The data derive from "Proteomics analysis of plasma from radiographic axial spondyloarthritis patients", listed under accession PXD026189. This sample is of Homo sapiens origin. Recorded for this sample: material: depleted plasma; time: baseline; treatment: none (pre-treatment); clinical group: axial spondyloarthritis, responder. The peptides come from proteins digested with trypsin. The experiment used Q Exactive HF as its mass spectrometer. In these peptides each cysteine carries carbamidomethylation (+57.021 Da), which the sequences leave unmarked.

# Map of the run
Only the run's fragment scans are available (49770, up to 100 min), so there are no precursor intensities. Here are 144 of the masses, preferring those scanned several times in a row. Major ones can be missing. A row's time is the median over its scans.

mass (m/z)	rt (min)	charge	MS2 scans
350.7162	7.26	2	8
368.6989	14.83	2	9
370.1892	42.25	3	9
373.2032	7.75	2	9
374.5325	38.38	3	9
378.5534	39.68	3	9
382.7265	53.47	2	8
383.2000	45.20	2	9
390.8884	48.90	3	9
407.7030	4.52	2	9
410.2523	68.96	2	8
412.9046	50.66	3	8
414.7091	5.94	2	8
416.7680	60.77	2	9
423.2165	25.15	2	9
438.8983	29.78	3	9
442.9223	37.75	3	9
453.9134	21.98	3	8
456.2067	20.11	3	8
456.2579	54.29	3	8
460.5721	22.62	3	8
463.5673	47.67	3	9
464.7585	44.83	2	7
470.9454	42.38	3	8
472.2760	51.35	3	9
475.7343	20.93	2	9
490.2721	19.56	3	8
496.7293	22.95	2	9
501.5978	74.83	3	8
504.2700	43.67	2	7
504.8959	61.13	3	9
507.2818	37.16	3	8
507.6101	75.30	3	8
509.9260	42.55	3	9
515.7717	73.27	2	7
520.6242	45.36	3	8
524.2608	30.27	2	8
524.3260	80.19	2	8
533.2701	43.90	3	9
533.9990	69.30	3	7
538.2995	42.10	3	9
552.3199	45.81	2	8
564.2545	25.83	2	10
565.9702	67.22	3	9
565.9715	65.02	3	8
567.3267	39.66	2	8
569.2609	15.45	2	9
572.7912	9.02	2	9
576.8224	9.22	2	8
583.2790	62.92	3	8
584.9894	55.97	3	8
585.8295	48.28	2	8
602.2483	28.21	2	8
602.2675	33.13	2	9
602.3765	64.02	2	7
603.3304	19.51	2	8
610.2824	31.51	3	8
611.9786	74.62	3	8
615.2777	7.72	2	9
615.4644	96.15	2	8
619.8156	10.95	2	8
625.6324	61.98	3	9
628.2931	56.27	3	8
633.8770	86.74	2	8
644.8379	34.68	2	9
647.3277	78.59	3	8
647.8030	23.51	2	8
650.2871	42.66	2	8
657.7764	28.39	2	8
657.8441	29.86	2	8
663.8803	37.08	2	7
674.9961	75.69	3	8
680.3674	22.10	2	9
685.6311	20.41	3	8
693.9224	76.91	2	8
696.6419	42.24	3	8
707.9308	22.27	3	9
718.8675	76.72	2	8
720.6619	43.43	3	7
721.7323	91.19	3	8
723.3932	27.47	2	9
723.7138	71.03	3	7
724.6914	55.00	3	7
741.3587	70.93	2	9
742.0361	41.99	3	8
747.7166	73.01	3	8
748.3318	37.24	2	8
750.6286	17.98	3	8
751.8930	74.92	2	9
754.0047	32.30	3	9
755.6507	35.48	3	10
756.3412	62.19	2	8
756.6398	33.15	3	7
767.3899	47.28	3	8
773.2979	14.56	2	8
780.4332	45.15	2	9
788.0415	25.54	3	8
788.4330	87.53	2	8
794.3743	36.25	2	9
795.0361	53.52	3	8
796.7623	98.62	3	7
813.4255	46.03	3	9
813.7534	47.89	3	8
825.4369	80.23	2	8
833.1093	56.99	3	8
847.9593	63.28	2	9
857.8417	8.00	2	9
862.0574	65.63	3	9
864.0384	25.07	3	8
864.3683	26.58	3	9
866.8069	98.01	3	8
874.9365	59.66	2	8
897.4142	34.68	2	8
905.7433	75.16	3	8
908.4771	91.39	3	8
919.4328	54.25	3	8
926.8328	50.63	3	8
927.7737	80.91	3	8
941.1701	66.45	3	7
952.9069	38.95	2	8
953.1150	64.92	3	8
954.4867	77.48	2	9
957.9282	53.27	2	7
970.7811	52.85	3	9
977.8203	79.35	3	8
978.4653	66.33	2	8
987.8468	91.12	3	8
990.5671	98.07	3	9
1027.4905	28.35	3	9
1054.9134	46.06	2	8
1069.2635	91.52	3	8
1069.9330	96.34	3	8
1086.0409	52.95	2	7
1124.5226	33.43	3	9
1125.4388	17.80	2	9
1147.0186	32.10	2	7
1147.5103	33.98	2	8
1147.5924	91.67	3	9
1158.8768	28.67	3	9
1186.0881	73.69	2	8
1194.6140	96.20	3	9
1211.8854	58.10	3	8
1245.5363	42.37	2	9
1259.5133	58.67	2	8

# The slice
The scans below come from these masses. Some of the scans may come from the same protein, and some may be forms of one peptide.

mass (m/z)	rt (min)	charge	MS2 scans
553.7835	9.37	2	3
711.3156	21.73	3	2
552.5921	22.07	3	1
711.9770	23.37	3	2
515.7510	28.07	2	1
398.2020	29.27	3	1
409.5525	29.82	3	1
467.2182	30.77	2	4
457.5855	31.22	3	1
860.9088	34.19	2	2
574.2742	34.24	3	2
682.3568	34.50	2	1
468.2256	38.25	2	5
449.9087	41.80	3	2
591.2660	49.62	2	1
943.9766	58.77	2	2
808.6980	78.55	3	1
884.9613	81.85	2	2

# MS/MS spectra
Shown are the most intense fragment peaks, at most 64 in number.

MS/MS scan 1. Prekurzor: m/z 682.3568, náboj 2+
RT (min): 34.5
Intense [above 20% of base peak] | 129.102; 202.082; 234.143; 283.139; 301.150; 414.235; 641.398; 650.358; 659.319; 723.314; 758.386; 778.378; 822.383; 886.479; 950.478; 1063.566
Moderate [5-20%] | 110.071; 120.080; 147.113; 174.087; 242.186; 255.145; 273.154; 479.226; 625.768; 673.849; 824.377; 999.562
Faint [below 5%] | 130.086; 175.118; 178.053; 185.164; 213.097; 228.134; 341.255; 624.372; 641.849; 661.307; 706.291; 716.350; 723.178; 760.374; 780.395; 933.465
Fragment matches: 147.113 [y1 +K] | 234.143 [y2 +S] | 479.226 [y4 +MN] | 723.314 [y6 +PM(+15.99)] | 822.383 [y7 +V] | 950.478 [y8 +K] | 1063.566 [y9 +I] | 202.082 [b2 +NS] | 301.150 [b3 +V] | 414.235 [b4 +I] | 641.398 [b6 +KV] | 129.102 [y1-H2O] | 130.086 [y1-NH3] | 659.319 [y6-CH4SO] | 706.291 [y6-NH3] | 758.386 [y7-CH4SO] | 886.479 [y8-CH4SO] | 999.562 [y9-CH4SO] | 283.139 [b3-H2O] | 624.372 [b6-NH3] | 174.087 [a2] | 273.154 [a3] | 650.358 [precursor-CH4SO++] | 673.849 [precursor-NH3++] | 242.186 [internal-IK] | 341.255 [internal-VIK]
Proposed sequence: NSVIKVPM(+15.99)MNSK [90%]; else NSVIKVPMM(+15.99)NSK [10%]
Protein: Plasma protease C1 inhibitor (SERPING1, P05155)

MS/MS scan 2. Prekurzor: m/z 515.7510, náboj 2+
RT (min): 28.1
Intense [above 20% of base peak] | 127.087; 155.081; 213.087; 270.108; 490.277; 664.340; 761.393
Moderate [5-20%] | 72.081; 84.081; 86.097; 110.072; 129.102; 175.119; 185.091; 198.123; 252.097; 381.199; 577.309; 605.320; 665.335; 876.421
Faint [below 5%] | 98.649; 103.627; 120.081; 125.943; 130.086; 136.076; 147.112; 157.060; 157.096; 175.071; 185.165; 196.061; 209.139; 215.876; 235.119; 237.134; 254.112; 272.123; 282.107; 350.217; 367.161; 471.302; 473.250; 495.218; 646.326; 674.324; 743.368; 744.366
Fragment matches: 175.119 [y1 +R] | 490.277 [y4 +PAF] | 577.309 [y5 +S] | 664.340 [y6 +S] | 761.393 [y7 +P] | 381.199 [y7++] | 876.421 [y8 +D] | 155.081 [b2 +GP] | 270.108 [b3 +D] | 367.161 [b4 +P] | 473.250 [y4-NH3] | 646.326 [y6-H2O] | 744.366 [y7-NH3] | 252.097 [b3-H2O] | 127.087 [a2] | 157.060 [internal-SS-H2O] | 157.096 [internal-PS-CO] | 175.071 [internal-SS] | 185.091 [internal-PS] | 213.087 [internal-PD] | 254.112 [internal-PSS-H2O] | 272.123 [internal-PSS] | 120.081 [imm(F)]
Proposed sequence: GPDPSSPAFR [99%]
Protein: Thrombospondin-1 (THBS1, P07996)

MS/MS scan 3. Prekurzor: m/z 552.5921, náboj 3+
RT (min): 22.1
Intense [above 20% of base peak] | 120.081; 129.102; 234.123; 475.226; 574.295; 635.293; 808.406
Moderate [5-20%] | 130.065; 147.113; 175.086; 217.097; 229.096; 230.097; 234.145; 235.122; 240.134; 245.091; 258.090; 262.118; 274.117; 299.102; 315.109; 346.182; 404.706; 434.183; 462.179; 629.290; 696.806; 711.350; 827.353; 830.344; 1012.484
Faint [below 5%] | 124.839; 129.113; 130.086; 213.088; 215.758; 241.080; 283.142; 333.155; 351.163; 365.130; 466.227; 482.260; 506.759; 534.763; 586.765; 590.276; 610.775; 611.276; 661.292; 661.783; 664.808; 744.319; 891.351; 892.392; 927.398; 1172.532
Fragment matches: 346.182 [y3 +NGR] | 475.226 [y4 +E] | 574.295 [y5 +V] | 711.350 [y6 +H] | 808.406 [y7 +P] | 404.706 [y7++] | 1012.484 [y9 +GF] | 506.759 [y9++] | 1172.532 [y10 +C] | 586.765 [y10++] | 635.293 [y11++ +P] | 241.080 [b2-H2O] | 466.227 [b4-H2O] | 830.344 [b7-H2O] | 927.398 [b8-H2O] | 315.109 [internal-PCG] | 365.130 [internal-CGF] | 462.179 [internal-PCGF] | 120.081 [imm(F)] | 129.113 [imm(R)]
Proposed sequence: EEKPCGFPHVENGR [99%]
Protein: Coagulation factor XIII B chain (F13B, P05160)

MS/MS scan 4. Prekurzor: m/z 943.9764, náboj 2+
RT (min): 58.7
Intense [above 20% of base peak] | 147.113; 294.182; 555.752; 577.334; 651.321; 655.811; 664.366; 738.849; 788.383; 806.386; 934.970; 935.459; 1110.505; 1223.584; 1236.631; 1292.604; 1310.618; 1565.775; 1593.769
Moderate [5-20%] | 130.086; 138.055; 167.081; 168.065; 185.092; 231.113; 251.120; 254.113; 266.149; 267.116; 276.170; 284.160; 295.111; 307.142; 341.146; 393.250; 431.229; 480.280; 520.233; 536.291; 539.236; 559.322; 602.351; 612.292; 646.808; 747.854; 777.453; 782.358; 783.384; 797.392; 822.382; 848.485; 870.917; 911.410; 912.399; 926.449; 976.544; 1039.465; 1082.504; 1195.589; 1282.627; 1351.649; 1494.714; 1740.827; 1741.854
Fragment matches: 147.113 [y1 +K] | 294.182 [y2 +F] | 393.250 [y3 +V] | 480.280 [y4 +S] | 577.334 [y5 +P] | 664.366 [y6 +S] | 777.453 [y7 +L] | 848.485 [y8 +A] | 976.544 [y9 +Q] | 1236.631 [y11 +ME] | 1351.649 [y12 +D] | 536.291 [b4] | 651.321 [b5 +D] | 782.358 [b6 +M] | 911.410 [b7 +E] | 1039.465 [b8 +Q] | 520.233 [b8++] | 1110.505 [b9 +A] | 555.752 [b9++] | 1223.584 [b10 +L] | 612.292 [b10++] | 1310.618 [b11 +S] | 655.811 [b11++] | 1494.714 [b13 +PS] | 747.854 [b13++] | 1593.769 [b14 +V] | 797.392 [b14++] | 1740.827 [b15 +F] | 870.917 [b15++] | 130.086 [y1-NH3] | 276.170 [y2-H2O] | 559.322 [y5-H2O] | 1292.604 [b11-H2O] | 646.808 [b11-H2O++] | 738.849 [b13-H2O++] | 788.383 [b14-H2O++] | 1082.504 [a9] | 1195.589 [a10] | 1282.627 [a11] | 1565.775 [a14] | 934.970 [precursor-H2O++] | 935.459 [precursor-NH3++] | 167.081 [internal-SP-H2O] | 185.092 [internal-SP] | 266.149 [internal-PSV-H2O] | 284.160 [internal-PSV] | 431.229 [internal-PSVF]
Proposed sequence: HRLEDMEQALSPSVFK [98%]
Protein: Plasma protease C1 inhibitor (SERPING1, P05155)

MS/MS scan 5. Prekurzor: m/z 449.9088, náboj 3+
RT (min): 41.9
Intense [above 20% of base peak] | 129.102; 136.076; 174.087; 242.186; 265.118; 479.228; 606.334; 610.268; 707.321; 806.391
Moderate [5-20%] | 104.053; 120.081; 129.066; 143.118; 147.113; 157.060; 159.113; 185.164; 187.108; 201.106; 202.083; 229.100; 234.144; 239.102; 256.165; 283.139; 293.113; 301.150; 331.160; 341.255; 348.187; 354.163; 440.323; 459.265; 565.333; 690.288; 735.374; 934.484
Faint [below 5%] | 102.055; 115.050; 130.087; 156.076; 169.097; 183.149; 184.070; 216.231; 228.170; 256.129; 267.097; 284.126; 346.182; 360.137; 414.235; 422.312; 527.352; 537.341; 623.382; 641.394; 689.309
Against scan 1, this peptide measures about 15.99 Da lighter. Recurring here: that scan's b2, b3, b4, b6, y1, y2 and y4. Shifted by that mass: scan 1's y6 to 707.321, y7 to 806.391, y8 to 934.484.
Fragment matches: 147.113 [y1 +K] | 234.144 [y2 +S] | 348.187 [y3 +N] | 479.228 [y4 +M] | 610.268 [y5 +M] | 707.321 [y6 +P] | 354.163 [y6++] | 806.391 [y7 +V] | 934.484 [y8 +K] | 202.083 [b2 +NS] | 301.150 [b3 +V] | 414.235 [b4 +I] | 641.394 [b6 +KV] | 129.102 [y1-H2O] | 130.087 [y1-NH3] | 331.160 [y3-NH3] | 689.309 [y6-H2O] | 690.288 [y6-NH3] | 184.070 [b2-H2O] | 283.139 [b3-H2O] | 284.126 [b3-NH3] | 623.382 [b6-H2O] | 174.087 [a2] | 159.113 [internal-SV-CO] | 169.097 [internal-SV-H2O] | 187.108 [internal-SV] | 201.106 [internal-PM-CO] | 228.170 [internal-KV] | 229.100 [internal-PM] | 242.186 [internal-IK] | 341.255 [internal-VIK] | 360.137 [internal-PMM] | 440.323 [internal-VIKV] | 104.053 [imm(M)]
Proposed sequence: NSVIKVPMMNSK [99%]
Protein: Plasma protease C1 inhibitor (SERPING1, P05155)

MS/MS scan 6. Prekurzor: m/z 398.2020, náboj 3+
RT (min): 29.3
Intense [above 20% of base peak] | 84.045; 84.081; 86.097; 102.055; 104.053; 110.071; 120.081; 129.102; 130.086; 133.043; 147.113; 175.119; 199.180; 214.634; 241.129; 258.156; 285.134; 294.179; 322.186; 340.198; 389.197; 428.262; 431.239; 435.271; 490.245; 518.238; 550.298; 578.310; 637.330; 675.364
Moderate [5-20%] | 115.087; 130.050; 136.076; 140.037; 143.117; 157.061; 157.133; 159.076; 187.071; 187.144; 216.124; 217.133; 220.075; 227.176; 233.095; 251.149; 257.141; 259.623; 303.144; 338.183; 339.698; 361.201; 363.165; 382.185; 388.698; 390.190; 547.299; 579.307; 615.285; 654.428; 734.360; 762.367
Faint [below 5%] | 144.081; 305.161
Fragment matches: 147.113 [y1 +K] | 294.179 [y2 +F] | 431.239 [y3 +H] | 216.124 [y3++] | 578.310 [y4 +F] | 675.364 [y5 +P] | 338.183 [y5++] | 258.156 [b2 +TR] | 389.197 [b3 +M] | 518.238 [b4 +E] | 259.623 [b4++] | 615.285 [b5 +P] | 762.367 [b6 +F] | 129.102 [y1-H2O] | 130.086 [y1-NH3] | 241.129 [b2-NH3] | 361.201 [a3] | 490.245 [a4] | 734.360 [a6] | 257.141 [internal-FH-CO] | 285.134 [internal-FH] | 382.185 [internal-PFH] | 84.045 [imm(E-H2O)] | 84.081 [imm(K-NH3)] | 102.055 [imm(E)] | 104.053 [imm(M)] | 110.071 [imm(H)] | 120.081 [imm(F)]
Proposed sequence: TRMEPFHFK [99%]
Protein: Plasma protease C1 inhibitor (SERPING1, P05155)

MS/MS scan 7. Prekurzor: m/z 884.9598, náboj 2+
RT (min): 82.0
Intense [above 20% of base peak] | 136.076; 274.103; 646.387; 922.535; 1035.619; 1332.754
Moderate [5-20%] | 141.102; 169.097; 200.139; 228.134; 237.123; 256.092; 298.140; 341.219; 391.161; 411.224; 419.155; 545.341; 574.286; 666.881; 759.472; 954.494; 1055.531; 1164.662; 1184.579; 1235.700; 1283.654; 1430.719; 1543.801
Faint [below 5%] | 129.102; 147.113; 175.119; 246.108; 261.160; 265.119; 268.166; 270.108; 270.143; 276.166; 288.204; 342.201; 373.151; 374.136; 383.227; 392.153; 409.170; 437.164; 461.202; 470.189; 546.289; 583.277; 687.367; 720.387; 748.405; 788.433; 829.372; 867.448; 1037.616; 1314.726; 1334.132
Fragment matches: 175.119 [y1 +R] | 288.204 [y2 +L] | 545.341 [y5 +GSI] | 646.387 [y6 +T] | 759.472 [y7 +I] | 922.535 [y8 +Y] | 1035.619 [y9 +L] | 1164.662 [y10 +E] | 1235.700 [y11 +A] | 1332.754 [y12 +P] | 666.881 [y12++] | 748.405 [y13++ +Y] | 274.103 [b3 +GDT] | 437.164 [b4 +Y] | 256.092 [b3-H2O] | 419.155 [b4-H2O] | 829.372 [b8-H2O] | 246.108 [a3] | 409.170 [a4] | 141.102 [internal-PA-CO] | 169.097 [internal-PA] | 237.123 [internal-TY-CO] | 265.119 [internal-TY] | 298.140 [internal-PAE] | 411.224 [internal-PAEL] | 461.202 [internal-YPAE] | 574.286 [internal-PAELY] | 687.367 [internal-PAELYI] | 136.076 [imm(Y)]
Proposed sequence: GDTYPAELYITGSILR [99%]
Protein: Coagulation factor XIII B chain (F13B, P05160)

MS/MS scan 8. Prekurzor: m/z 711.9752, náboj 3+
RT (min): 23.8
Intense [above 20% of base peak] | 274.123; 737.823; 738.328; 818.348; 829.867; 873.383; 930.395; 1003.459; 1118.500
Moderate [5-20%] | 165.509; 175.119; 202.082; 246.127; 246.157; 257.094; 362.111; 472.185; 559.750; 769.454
Fragment matches: 175.119 [y1 +R] | 246.157 [y2 +A] | 818.348 [y7] | 1003.459 [y9 +GK] | 1118.500 [y10 +N(+0.98)] | 559.750 [y10++] | 737.823 [y13++ +PQM] | 829.867 [y15++ +PS] | 873.383 [y16++ +S] | 930.395 [y17++ +N] | 274.123 [b2 +LC] | 738.328 [b7-H2O] | 246.127 [a2] | 202.082 [internal-NS] | 362.111 [internal-CNS] | 472.185 [internal-PQMN(+0.98)]
Proposed sequence: LCNSPSPQMN(+0.98)GKPCEGEAR at M+1 [85%]; else something unlisted [15%]
Protein: Thrombospondin-1 (THBS1, P07996)

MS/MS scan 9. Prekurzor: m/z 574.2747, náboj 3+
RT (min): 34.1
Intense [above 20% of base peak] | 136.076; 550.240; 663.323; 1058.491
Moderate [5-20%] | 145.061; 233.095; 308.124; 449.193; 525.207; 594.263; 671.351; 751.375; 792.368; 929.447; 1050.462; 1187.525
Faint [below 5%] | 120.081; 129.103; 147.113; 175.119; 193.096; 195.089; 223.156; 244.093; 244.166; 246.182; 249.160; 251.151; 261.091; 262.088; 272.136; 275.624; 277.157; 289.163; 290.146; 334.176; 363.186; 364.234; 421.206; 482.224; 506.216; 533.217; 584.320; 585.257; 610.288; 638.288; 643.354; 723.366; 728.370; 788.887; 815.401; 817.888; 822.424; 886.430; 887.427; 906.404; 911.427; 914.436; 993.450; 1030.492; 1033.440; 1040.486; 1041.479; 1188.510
Fragment matches: 175.119 [y1 +R] | 289.163 [y2 +N] | 449.193 [y3 +C] | 550.240 [y4 +T] | 275.624 [y4++] | 663.323 [y5 +I] | 792.368 [y6 +E] | 906.404 [y7 +N] | 993.450 [y8 +S] | 1050.462 [y9 +G] | 1187.525 [y10 +H] | 594.263 [y10++] | 788.887 [y13++ +YLL] | 145.061 [b2 +SG] | 308.124 [b3 +Y] | 421.206 [b4 +L] | 671.351 [b6 +LH] | 728.370 [b7 +G] | 815.401 [b8 +S] | 929.447 [b9 +N] | 1058.491 [b10 +E] | 272.136 [y2-NH3] | 533.217 [y4-NH3] | 1033.440 [y9-NH3] | 585.257 [y10-H2O++] | 911.427 [b9-H2O] | 1040.486 [b10-H2O] | 643.354 [a6] | 1030.492 [a10] | 195.089 [internal-HG] | 223.156 [internal-LH-CO] | 244.093 [internal-NE] | 249.160 [internal-YL-CO] | 251.151 [internal-LH] | 277.157 [internal-YL] | 334.176 [internal-GYL] | 364.234 [internal-LLH] | 136.076 [imm(Y)]
Proposed sequence: SGYLLHGSNEITCNR [99%]
Protein: Coagulation factor XIII B chain (F13B, P05160)

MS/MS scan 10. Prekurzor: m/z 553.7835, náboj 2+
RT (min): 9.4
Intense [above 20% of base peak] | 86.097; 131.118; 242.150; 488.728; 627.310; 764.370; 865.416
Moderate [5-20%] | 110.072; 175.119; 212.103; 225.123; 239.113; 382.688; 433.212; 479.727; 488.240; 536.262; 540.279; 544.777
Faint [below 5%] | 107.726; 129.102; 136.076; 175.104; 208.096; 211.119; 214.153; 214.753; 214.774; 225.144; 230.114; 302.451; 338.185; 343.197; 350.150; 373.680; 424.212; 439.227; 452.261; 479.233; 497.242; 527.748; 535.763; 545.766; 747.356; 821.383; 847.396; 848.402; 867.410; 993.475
Fragment matches: 175.119 [y1 +R] | 338.185 [y2 +Y] | 439.227 [y3 +T] | 540.279 [y4 +T] | 627.310 [y5 +S] | 764.370 [y6 +H] | 382.688 [y6++] | 865.416 [y7 +T] | 433.212 [y7++] | 993.475 [y8 +Q] | 497.242 [y8++] | 242.150 [b2 +IQ] | 343.197 [b3 +T] | 373.680 [y6-H2O++] | 488.240 [y8-H2O++] | 488.728 [y8-NH3++] | 225.123 [b2-NH3] | 214.153 [a2] | 544.777 [precursor-H2O++] | 211.119 [internal-TH-CO] | 212.103 [internal-QT-H2O] | 230.114 [internal-QT] | 239.113 [internal-TH] | 86.097 [imm(L/I)] | 110.072 [imm(H)] | 136.076 [imm(Y)]
Proposed sequence: IQTHSTTYR [99%]
Protein: Coagulation factor XIII B chain (F13B, P05160)

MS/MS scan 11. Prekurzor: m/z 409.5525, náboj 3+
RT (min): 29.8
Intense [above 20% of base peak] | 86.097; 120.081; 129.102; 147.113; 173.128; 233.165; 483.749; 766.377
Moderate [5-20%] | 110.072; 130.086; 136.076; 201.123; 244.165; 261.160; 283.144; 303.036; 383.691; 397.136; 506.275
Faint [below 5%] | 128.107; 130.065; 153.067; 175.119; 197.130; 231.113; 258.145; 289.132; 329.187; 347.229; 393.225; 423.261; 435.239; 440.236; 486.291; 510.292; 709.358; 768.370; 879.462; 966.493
Fragment matches: 147.113 [y1 +K] | 879.462 [y7] | 440.236 [y7++] | 261.160 [b2 +LF] | 966.493 [b8] | 483.749 [b8++] | 129.102 [y1-H2O] | 130.086 [y1-NH3] | 233.165 [a2] | 86.097 [imm(L/I)] | 120.081 [imm(F)] | 136.076 [imm(Y)]
Proposed sequence: LFSEPYKTNK [45%]; else something unlisted [55%]
Protein: AF4/FMR2 family member 3 (AFF3, P51826), if the peptide is right

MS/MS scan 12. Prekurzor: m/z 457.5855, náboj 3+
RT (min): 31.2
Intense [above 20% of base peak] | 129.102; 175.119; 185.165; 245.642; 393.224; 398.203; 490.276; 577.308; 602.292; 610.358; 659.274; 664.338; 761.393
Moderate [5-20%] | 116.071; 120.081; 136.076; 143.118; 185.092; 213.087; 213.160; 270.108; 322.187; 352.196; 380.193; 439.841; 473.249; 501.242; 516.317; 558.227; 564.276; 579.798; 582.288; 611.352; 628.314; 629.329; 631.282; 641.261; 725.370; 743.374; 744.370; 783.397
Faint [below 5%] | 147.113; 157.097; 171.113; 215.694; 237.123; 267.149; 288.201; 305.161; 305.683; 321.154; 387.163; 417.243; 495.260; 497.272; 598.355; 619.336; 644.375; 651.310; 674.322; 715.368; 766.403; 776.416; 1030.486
Compared with scan 2, the neutral mass is about 340.25 Da heavier. The peaks in common include that scan's y1, y4, y5, y6 and y7. Shifted by that mass: that scan's b3 to 610.358 (b6 here).
Fragment matches: 175.119 [y1 +R] | 322.187 [y2 +F] | 393.224 [y3 +A] | 490.276 [y4 +P] | 245.642 [y4++] | 577.308 [y5 +S] | 664.338 [y6 +S] | 761.393 [y7 +P] | 1030.486 [y10 +GPD] | 579.798 [y11++ +K] | 629.329 [y12++ +V] | 213.160 [b2 +LV] | 610.358 [b6] | 305.683 [b6++] | 305.161 [y2-NH3] | 473.249 [y4-NH3] | 743.374 [y7-H2O] | 744.370 [y7-NH3] | 185.165 [a2] | 157.097 [internal-PS-CO] | 185.092 [internal-PS] | 213.087 [internal-PD] | 270.108 [internal-GPD] | 398.203 [internal-KGPD] | 120.081 [imm(F)]
Proposed sequence: LVKGPDPSSPAFR [99%]
Protein: Thrombospondin-1 (THBS1, P07996)
Likely also present: DRDGNTLTYYR [z=3] - 387.163 [b3] | 501.242 [y3] | 558.227 [b5] | 602.292 [y4] | 659.274 [b6]

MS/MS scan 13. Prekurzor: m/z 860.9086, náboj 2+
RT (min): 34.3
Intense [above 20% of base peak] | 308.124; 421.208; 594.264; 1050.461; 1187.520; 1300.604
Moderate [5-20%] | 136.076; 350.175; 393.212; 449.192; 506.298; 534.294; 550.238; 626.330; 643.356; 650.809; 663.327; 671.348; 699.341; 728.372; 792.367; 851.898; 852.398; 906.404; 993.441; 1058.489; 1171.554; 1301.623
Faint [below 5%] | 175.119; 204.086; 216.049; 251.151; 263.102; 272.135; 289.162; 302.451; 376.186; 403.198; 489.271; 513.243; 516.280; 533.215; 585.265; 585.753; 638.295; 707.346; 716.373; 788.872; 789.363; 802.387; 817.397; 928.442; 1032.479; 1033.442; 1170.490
The same neutral mass as scan 9, at another charge and at about the same time. The peaks in common include scan 9's y5, y6, y7, y8, y9, y10, y10++ and y13++.
Fragment matches: 175.119 [y1 +R] | 289.162 [y2 +N] | 449.192 [y3 +C] | 550.238 [y4 +T] | 663.327 [y5 +I] | 792.367 [y6 +E] | 906.404 [y7 +N] | 993.441 [y8 +S] | 1050.461 [y9 +G] | 1187.520 [y10 +H] | 594.264 [y10++] | 1300.604 [y11 +L] | 650.809 [y11++] | 707.346 [y12++ +L] | 788.872 [y13++ +Y] | 817.397 [y14++ +G] | 308.124 [b3 +SGY] | 421.208 [b4 +L] | 534.294 [b5 +L] | 671.348 [b6 +H] | 728.372 [b7 +G] | 1058.489 [b10 +SNE] | 272.135 [y2-NH3] | 533.215 [y4-NH3] | 1033.442 [y9-NH3] | 1170.490 [y10-NH3] | 585.265 [y10-H2O++] | 585.753 [y10-NH3++] | 403.198 [b4-H2O] | 516.280 [b5-H2O] | 393.212 [a4] | 506.298 [a5] | 643.356 [a6] | 851.898 [precursor-H2O++] | 852.398 [precursor-NH3++] | 251.151 [internal-LH] | 136.076 [imm(Y)]
Proposed sequence: SGYLLHGSNEITCNR [99%]
Protein: Coagulation factor XIII B chain (F13B, P05160)

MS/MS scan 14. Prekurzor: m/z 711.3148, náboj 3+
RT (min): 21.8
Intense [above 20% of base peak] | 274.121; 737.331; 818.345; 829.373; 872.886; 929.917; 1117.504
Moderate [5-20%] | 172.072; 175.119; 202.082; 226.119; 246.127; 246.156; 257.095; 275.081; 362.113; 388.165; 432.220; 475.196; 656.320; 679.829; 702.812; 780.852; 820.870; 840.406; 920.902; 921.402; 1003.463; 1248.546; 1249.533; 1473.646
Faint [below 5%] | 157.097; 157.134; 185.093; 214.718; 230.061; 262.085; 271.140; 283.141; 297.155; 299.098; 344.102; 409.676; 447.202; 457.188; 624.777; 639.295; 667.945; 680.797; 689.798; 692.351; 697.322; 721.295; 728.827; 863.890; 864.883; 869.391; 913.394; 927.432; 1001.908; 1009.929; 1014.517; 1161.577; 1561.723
Fragment matches: 175.119 [y1 +R] | 246.156 [y2 +A] | 432.220 [y4 +GE] | 721.295 [y6 +CE] | 818.345 [y7 +P] | 409.676 [y7++] | 1003.463 [y9 +GK] | 1117.504 [y10 +N] | 1248.546 [y11 +M] | 624.777 [y11++] | 1473.646 [y13 +PQ] | 737.331 [y13++] | 780.852 [y14++ +S] | 829.373 [y15++ +P] | 872.886 [y16++ +S] | 929.917 [y17++ +N] | 1009.929 [y18++ +C] | 274.121 [b2 +LC] | 388.165 [b3 +N] | 475.196 [b4 +S] | 863.890 [y16-H2O++] | 920.902 [y17-H2O++] | 921.402 [y17-NH3++] | 457.188 [b4-H2O] | 697.322 [b13-H2O++] | 246.127 [a2] | 447.202 [a4] | 157.097 [internal-SP-CO] | 172.072 [internal-NG] | 185.093 [internal-SP] | 202.082 [internal-NS] | 226.119 [internal-PQ] | 275.081 [internal-CN] | 344.102 [internal-CNS-H2O] | 362.113 [internal-CNS] | 656.320 [internal-PQMNGK]
Proposed sequence: LCNSPSPQMNGKPCEGEAR [99%]
Protein: Thrombospondin-1 (THBS1, P07996)

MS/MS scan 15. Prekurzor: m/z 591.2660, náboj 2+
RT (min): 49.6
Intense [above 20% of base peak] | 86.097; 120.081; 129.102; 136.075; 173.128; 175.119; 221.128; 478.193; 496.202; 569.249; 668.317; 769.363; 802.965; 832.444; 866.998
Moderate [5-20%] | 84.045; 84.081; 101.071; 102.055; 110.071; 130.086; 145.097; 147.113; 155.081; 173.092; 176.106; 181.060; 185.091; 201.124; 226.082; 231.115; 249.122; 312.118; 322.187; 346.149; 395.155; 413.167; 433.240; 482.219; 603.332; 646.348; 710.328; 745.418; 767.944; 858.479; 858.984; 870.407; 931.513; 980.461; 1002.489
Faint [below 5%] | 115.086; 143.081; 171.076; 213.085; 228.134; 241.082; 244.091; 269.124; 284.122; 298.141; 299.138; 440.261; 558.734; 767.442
Fragment matches: 175.119 [y1 +R] | 322.187 [y2 +F] | 482.219 [y3 +C] | 569.249 [y4 +S] | 668.317 [y5 +V] | 769.363 [y6 +T] | 870.407 [y7 +T] | 241.082 [b2 +(-17.03)-QE] | 312.118 [b3 +A] | 413.167 [b4 +T] | 395.155 [b4-H2O] | 496.202 [b5-H2O] | 84.045 [a1] | 213.085 [a2] | 284.122 [a3] | 101.071 [imm(Q)] | 102.055 [imm(E)] | 120.081 [imm(F)]
Proposed sequence: (-17.03)-QEATTVSCFR [99%]
Protein: Hepatocyte growth factor-like protein (MST1, P26927)

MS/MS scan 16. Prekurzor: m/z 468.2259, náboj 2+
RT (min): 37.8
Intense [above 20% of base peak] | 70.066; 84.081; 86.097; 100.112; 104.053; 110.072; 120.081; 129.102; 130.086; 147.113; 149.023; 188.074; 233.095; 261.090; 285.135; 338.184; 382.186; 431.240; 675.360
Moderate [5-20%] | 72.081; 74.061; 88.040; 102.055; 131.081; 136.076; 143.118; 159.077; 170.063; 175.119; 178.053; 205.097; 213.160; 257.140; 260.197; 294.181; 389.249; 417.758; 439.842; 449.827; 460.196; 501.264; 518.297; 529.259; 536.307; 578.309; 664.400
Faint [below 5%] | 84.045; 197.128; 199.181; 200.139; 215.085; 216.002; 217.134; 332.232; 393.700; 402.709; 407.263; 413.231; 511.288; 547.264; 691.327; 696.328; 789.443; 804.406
Against scan 6, the neutral mass is about 257.15 Da lighter. The peaks in common include scan 6's y1, y2, y3, y4, y5 and y5++. Moved by the same mass: that scan's b4 to 261.090 (b2 here).
Fragment matches: 147.113 [y1 +K] | 294.181 [y2 +F] | 431.240 [y3 +H] | 578.309 [y4 +F] | 675.360 [y5 +P] | 338.184 [y5++] | 804.406 [y6 +E] | 402.709 [y6++] | 261.090 [b2 +ME] | 129.102 [y1-H2O] | 130.086 [y1-NH3] | 413.231 [y3-H2O] | 393.700 [y6-H2O++] | 233.095 [a2] | 257.140 [internal-FH-CO] | 285.135 [internal-FH] | 382.186 [internal-PFH] | 529.259 [internal-PFHF] | 70.066 [imm(P)] | 84.045 [imm(E-H2O)] | 84.081 [imm(K-NH3)] | 102.055 [imm(E)] | 104.053 [imm(M)] | 110.072 [imm(H)] | 120.081 [imm(F)]
Proposed sequence: MEPFHFK [99%]
Protein: Plasma protease C1 inhibitor (SERPING1, P05155)

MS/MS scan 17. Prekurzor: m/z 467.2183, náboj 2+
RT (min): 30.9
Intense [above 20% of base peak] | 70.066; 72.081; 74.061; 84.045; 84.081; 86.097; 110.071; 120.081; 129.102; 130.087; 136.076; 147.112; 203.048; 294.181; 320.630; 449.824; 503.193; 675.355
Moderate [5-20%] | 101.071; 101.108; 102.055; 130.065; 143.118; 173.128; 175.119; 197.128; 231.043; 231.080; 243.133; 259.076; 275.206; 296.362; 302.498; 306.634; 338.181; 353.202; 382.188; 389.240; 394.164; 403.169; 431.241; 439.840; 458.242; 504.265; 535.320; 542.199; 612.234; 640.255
Relative to scan 16, the neutral mass is about 2.02 Da lighter. Shared peaks include that scan's y1, y2, y3, y5 and y5++. Shifted by that mass: that scan's b2 to 259.076.
Fragment matches: 147.112 [y1 +K] | 294.181 [y2 +F] | 431.241 [y3 +H] | 675.355 [y5 +PF] | 338.181 [y5++] | 259.076 [b2 +M(+15.99)E(-18.01)] | 503.193 [b4 +PF] | 640.255 [b5 +H] | 320.630 [b5++] | 394.164 [b6++ +F] | 129.102 [y1-H2O] | 130.087 [y1-NH3] | 231.080 [a2] | 382.188 [internal-PFH] | 70.066 [imm(P)] | 84.081 [imm(K-NH3)] | 101.108 [imm(K)] | 110.071 [imm(H)] | 120.081 [imm(F)]
Proposed sequence: M(+15.99)E(-18.01)PFHFK [90%]
Protein: Plasma protease C1 inhibitor (SERPING1, P05155)

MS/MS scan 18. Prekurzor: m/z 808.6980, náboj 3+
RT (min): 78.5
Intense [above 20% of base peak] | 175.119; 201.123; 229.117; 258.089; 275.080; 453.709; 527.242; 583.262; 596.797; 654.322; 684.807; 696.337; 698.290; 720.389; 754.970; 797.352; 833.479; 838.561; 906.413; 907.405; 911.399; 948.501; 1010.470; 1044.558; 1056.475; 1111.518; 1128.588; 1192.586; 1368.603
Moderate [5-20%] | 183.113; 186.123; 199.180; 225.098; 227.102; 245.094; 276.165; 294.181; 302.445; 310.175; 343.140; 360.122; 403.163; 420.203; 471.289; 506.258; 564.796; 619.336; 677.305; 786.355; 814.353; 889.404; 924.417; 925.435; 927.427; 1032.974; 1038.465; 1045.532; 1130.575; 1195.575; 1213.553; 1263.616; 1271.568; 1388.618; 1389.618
Fragment matches: 175.119 [y1 +R] | 420.203 [y3 +MN] | 583.262 [y4 +Y] | 698.290 [y5 +D] | 797.352 [y6 +V] | 911.399 [y7 +N] | 1010.470 [y8 +V] | 1111.518 [y9 +T] | 1271.568 [y10 +C] | 1368.603 [y11 +P] | 684.807 [y11++] | 654.322 [b6] | 814.353 [b7 +C] | 927.427 [b8 +L] | 1056.475 [b9 +E] | 343.140 [b3-H2O] | 1038.465 [b9-H2O] | 786.355 [a7] | 294.181 [internal-PPV] | 403.163 [internal-CLE] | 696.337 [internal-PPVCLE]
Proposed sequence: WSSPPVCLEPCTVNVDYMNR [99%]
Protein: Coagulation factor XIII B chain (F13B, P05160)

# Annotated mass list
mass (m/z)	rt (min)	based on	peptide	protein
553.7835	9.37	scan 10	IQTHSTTYR	F13B
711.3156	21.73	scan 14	LCNSPSPQMNGKPCEGEAR	THBS1
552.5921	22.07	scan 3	EEKPCGFPHVENGR	F13B
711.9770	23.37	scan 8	LCNSPSPQMN(+0.98)GKPCEGEAR at M+1	THBS1
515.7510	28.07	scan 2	GPDPSSPAFR	THBS1
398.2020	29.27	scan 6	TRMEPFHFK	SERPING1
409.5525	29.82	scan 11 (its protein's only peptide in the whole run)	LFSEPYKTNK (only a guess)	AFF3, if the peptide is right (rests on one peptide)
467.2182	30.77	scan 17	M(+15.99)E(-18.01)PFHFK	SERPING1
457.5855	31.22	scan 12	LVKGPDPSSPAFR	THBS1
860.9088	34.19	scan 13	SGYLLHGSNEITCNR	F13B
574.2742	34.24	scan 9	SGYLLHGSNEITCNR	F13B
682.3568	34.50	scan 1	NSVIKVPM(+15.99)MNSK (site uncertain)	SERPING1
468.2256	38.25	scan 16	MEPFHFK	SERPING1
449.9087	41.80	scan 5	NSVIKVPMMNSK	SERPING1
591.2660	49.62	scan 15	(-17.03)-QEATTVSCFR	MST1
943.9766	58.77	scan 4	HRLEDMEQALSPSVFK	SERPING1
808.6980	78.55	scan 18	WSSPPVCLEPCTVNVDYMNR	F13B
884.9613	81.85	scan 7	GDTYPAELYITGSILR	F13B

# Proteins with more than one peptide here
- Scans 1, 4, 5, 6, 16 and 17: 4 peptides of Plasma protease C1 inhibitor (SERPING1, P05155). These scans cover residues 308-328 and 365-380 of its 500 residues.
- Scans 2, 8, 12 and 14: 3 peptides of Thrombospondin-1 (THBS1, P07996). These scans cover residues 48-60 and 461-479 of its 1170 residues.
- Scans 3, 7, 9, 10, 13 and 18: 5 peptides of Coagulation factor XIII B chain (F13B, P05160). These scans cover residues 21-34, 285-293, 366-380, 444-463 and 618-633 of its 661 residues.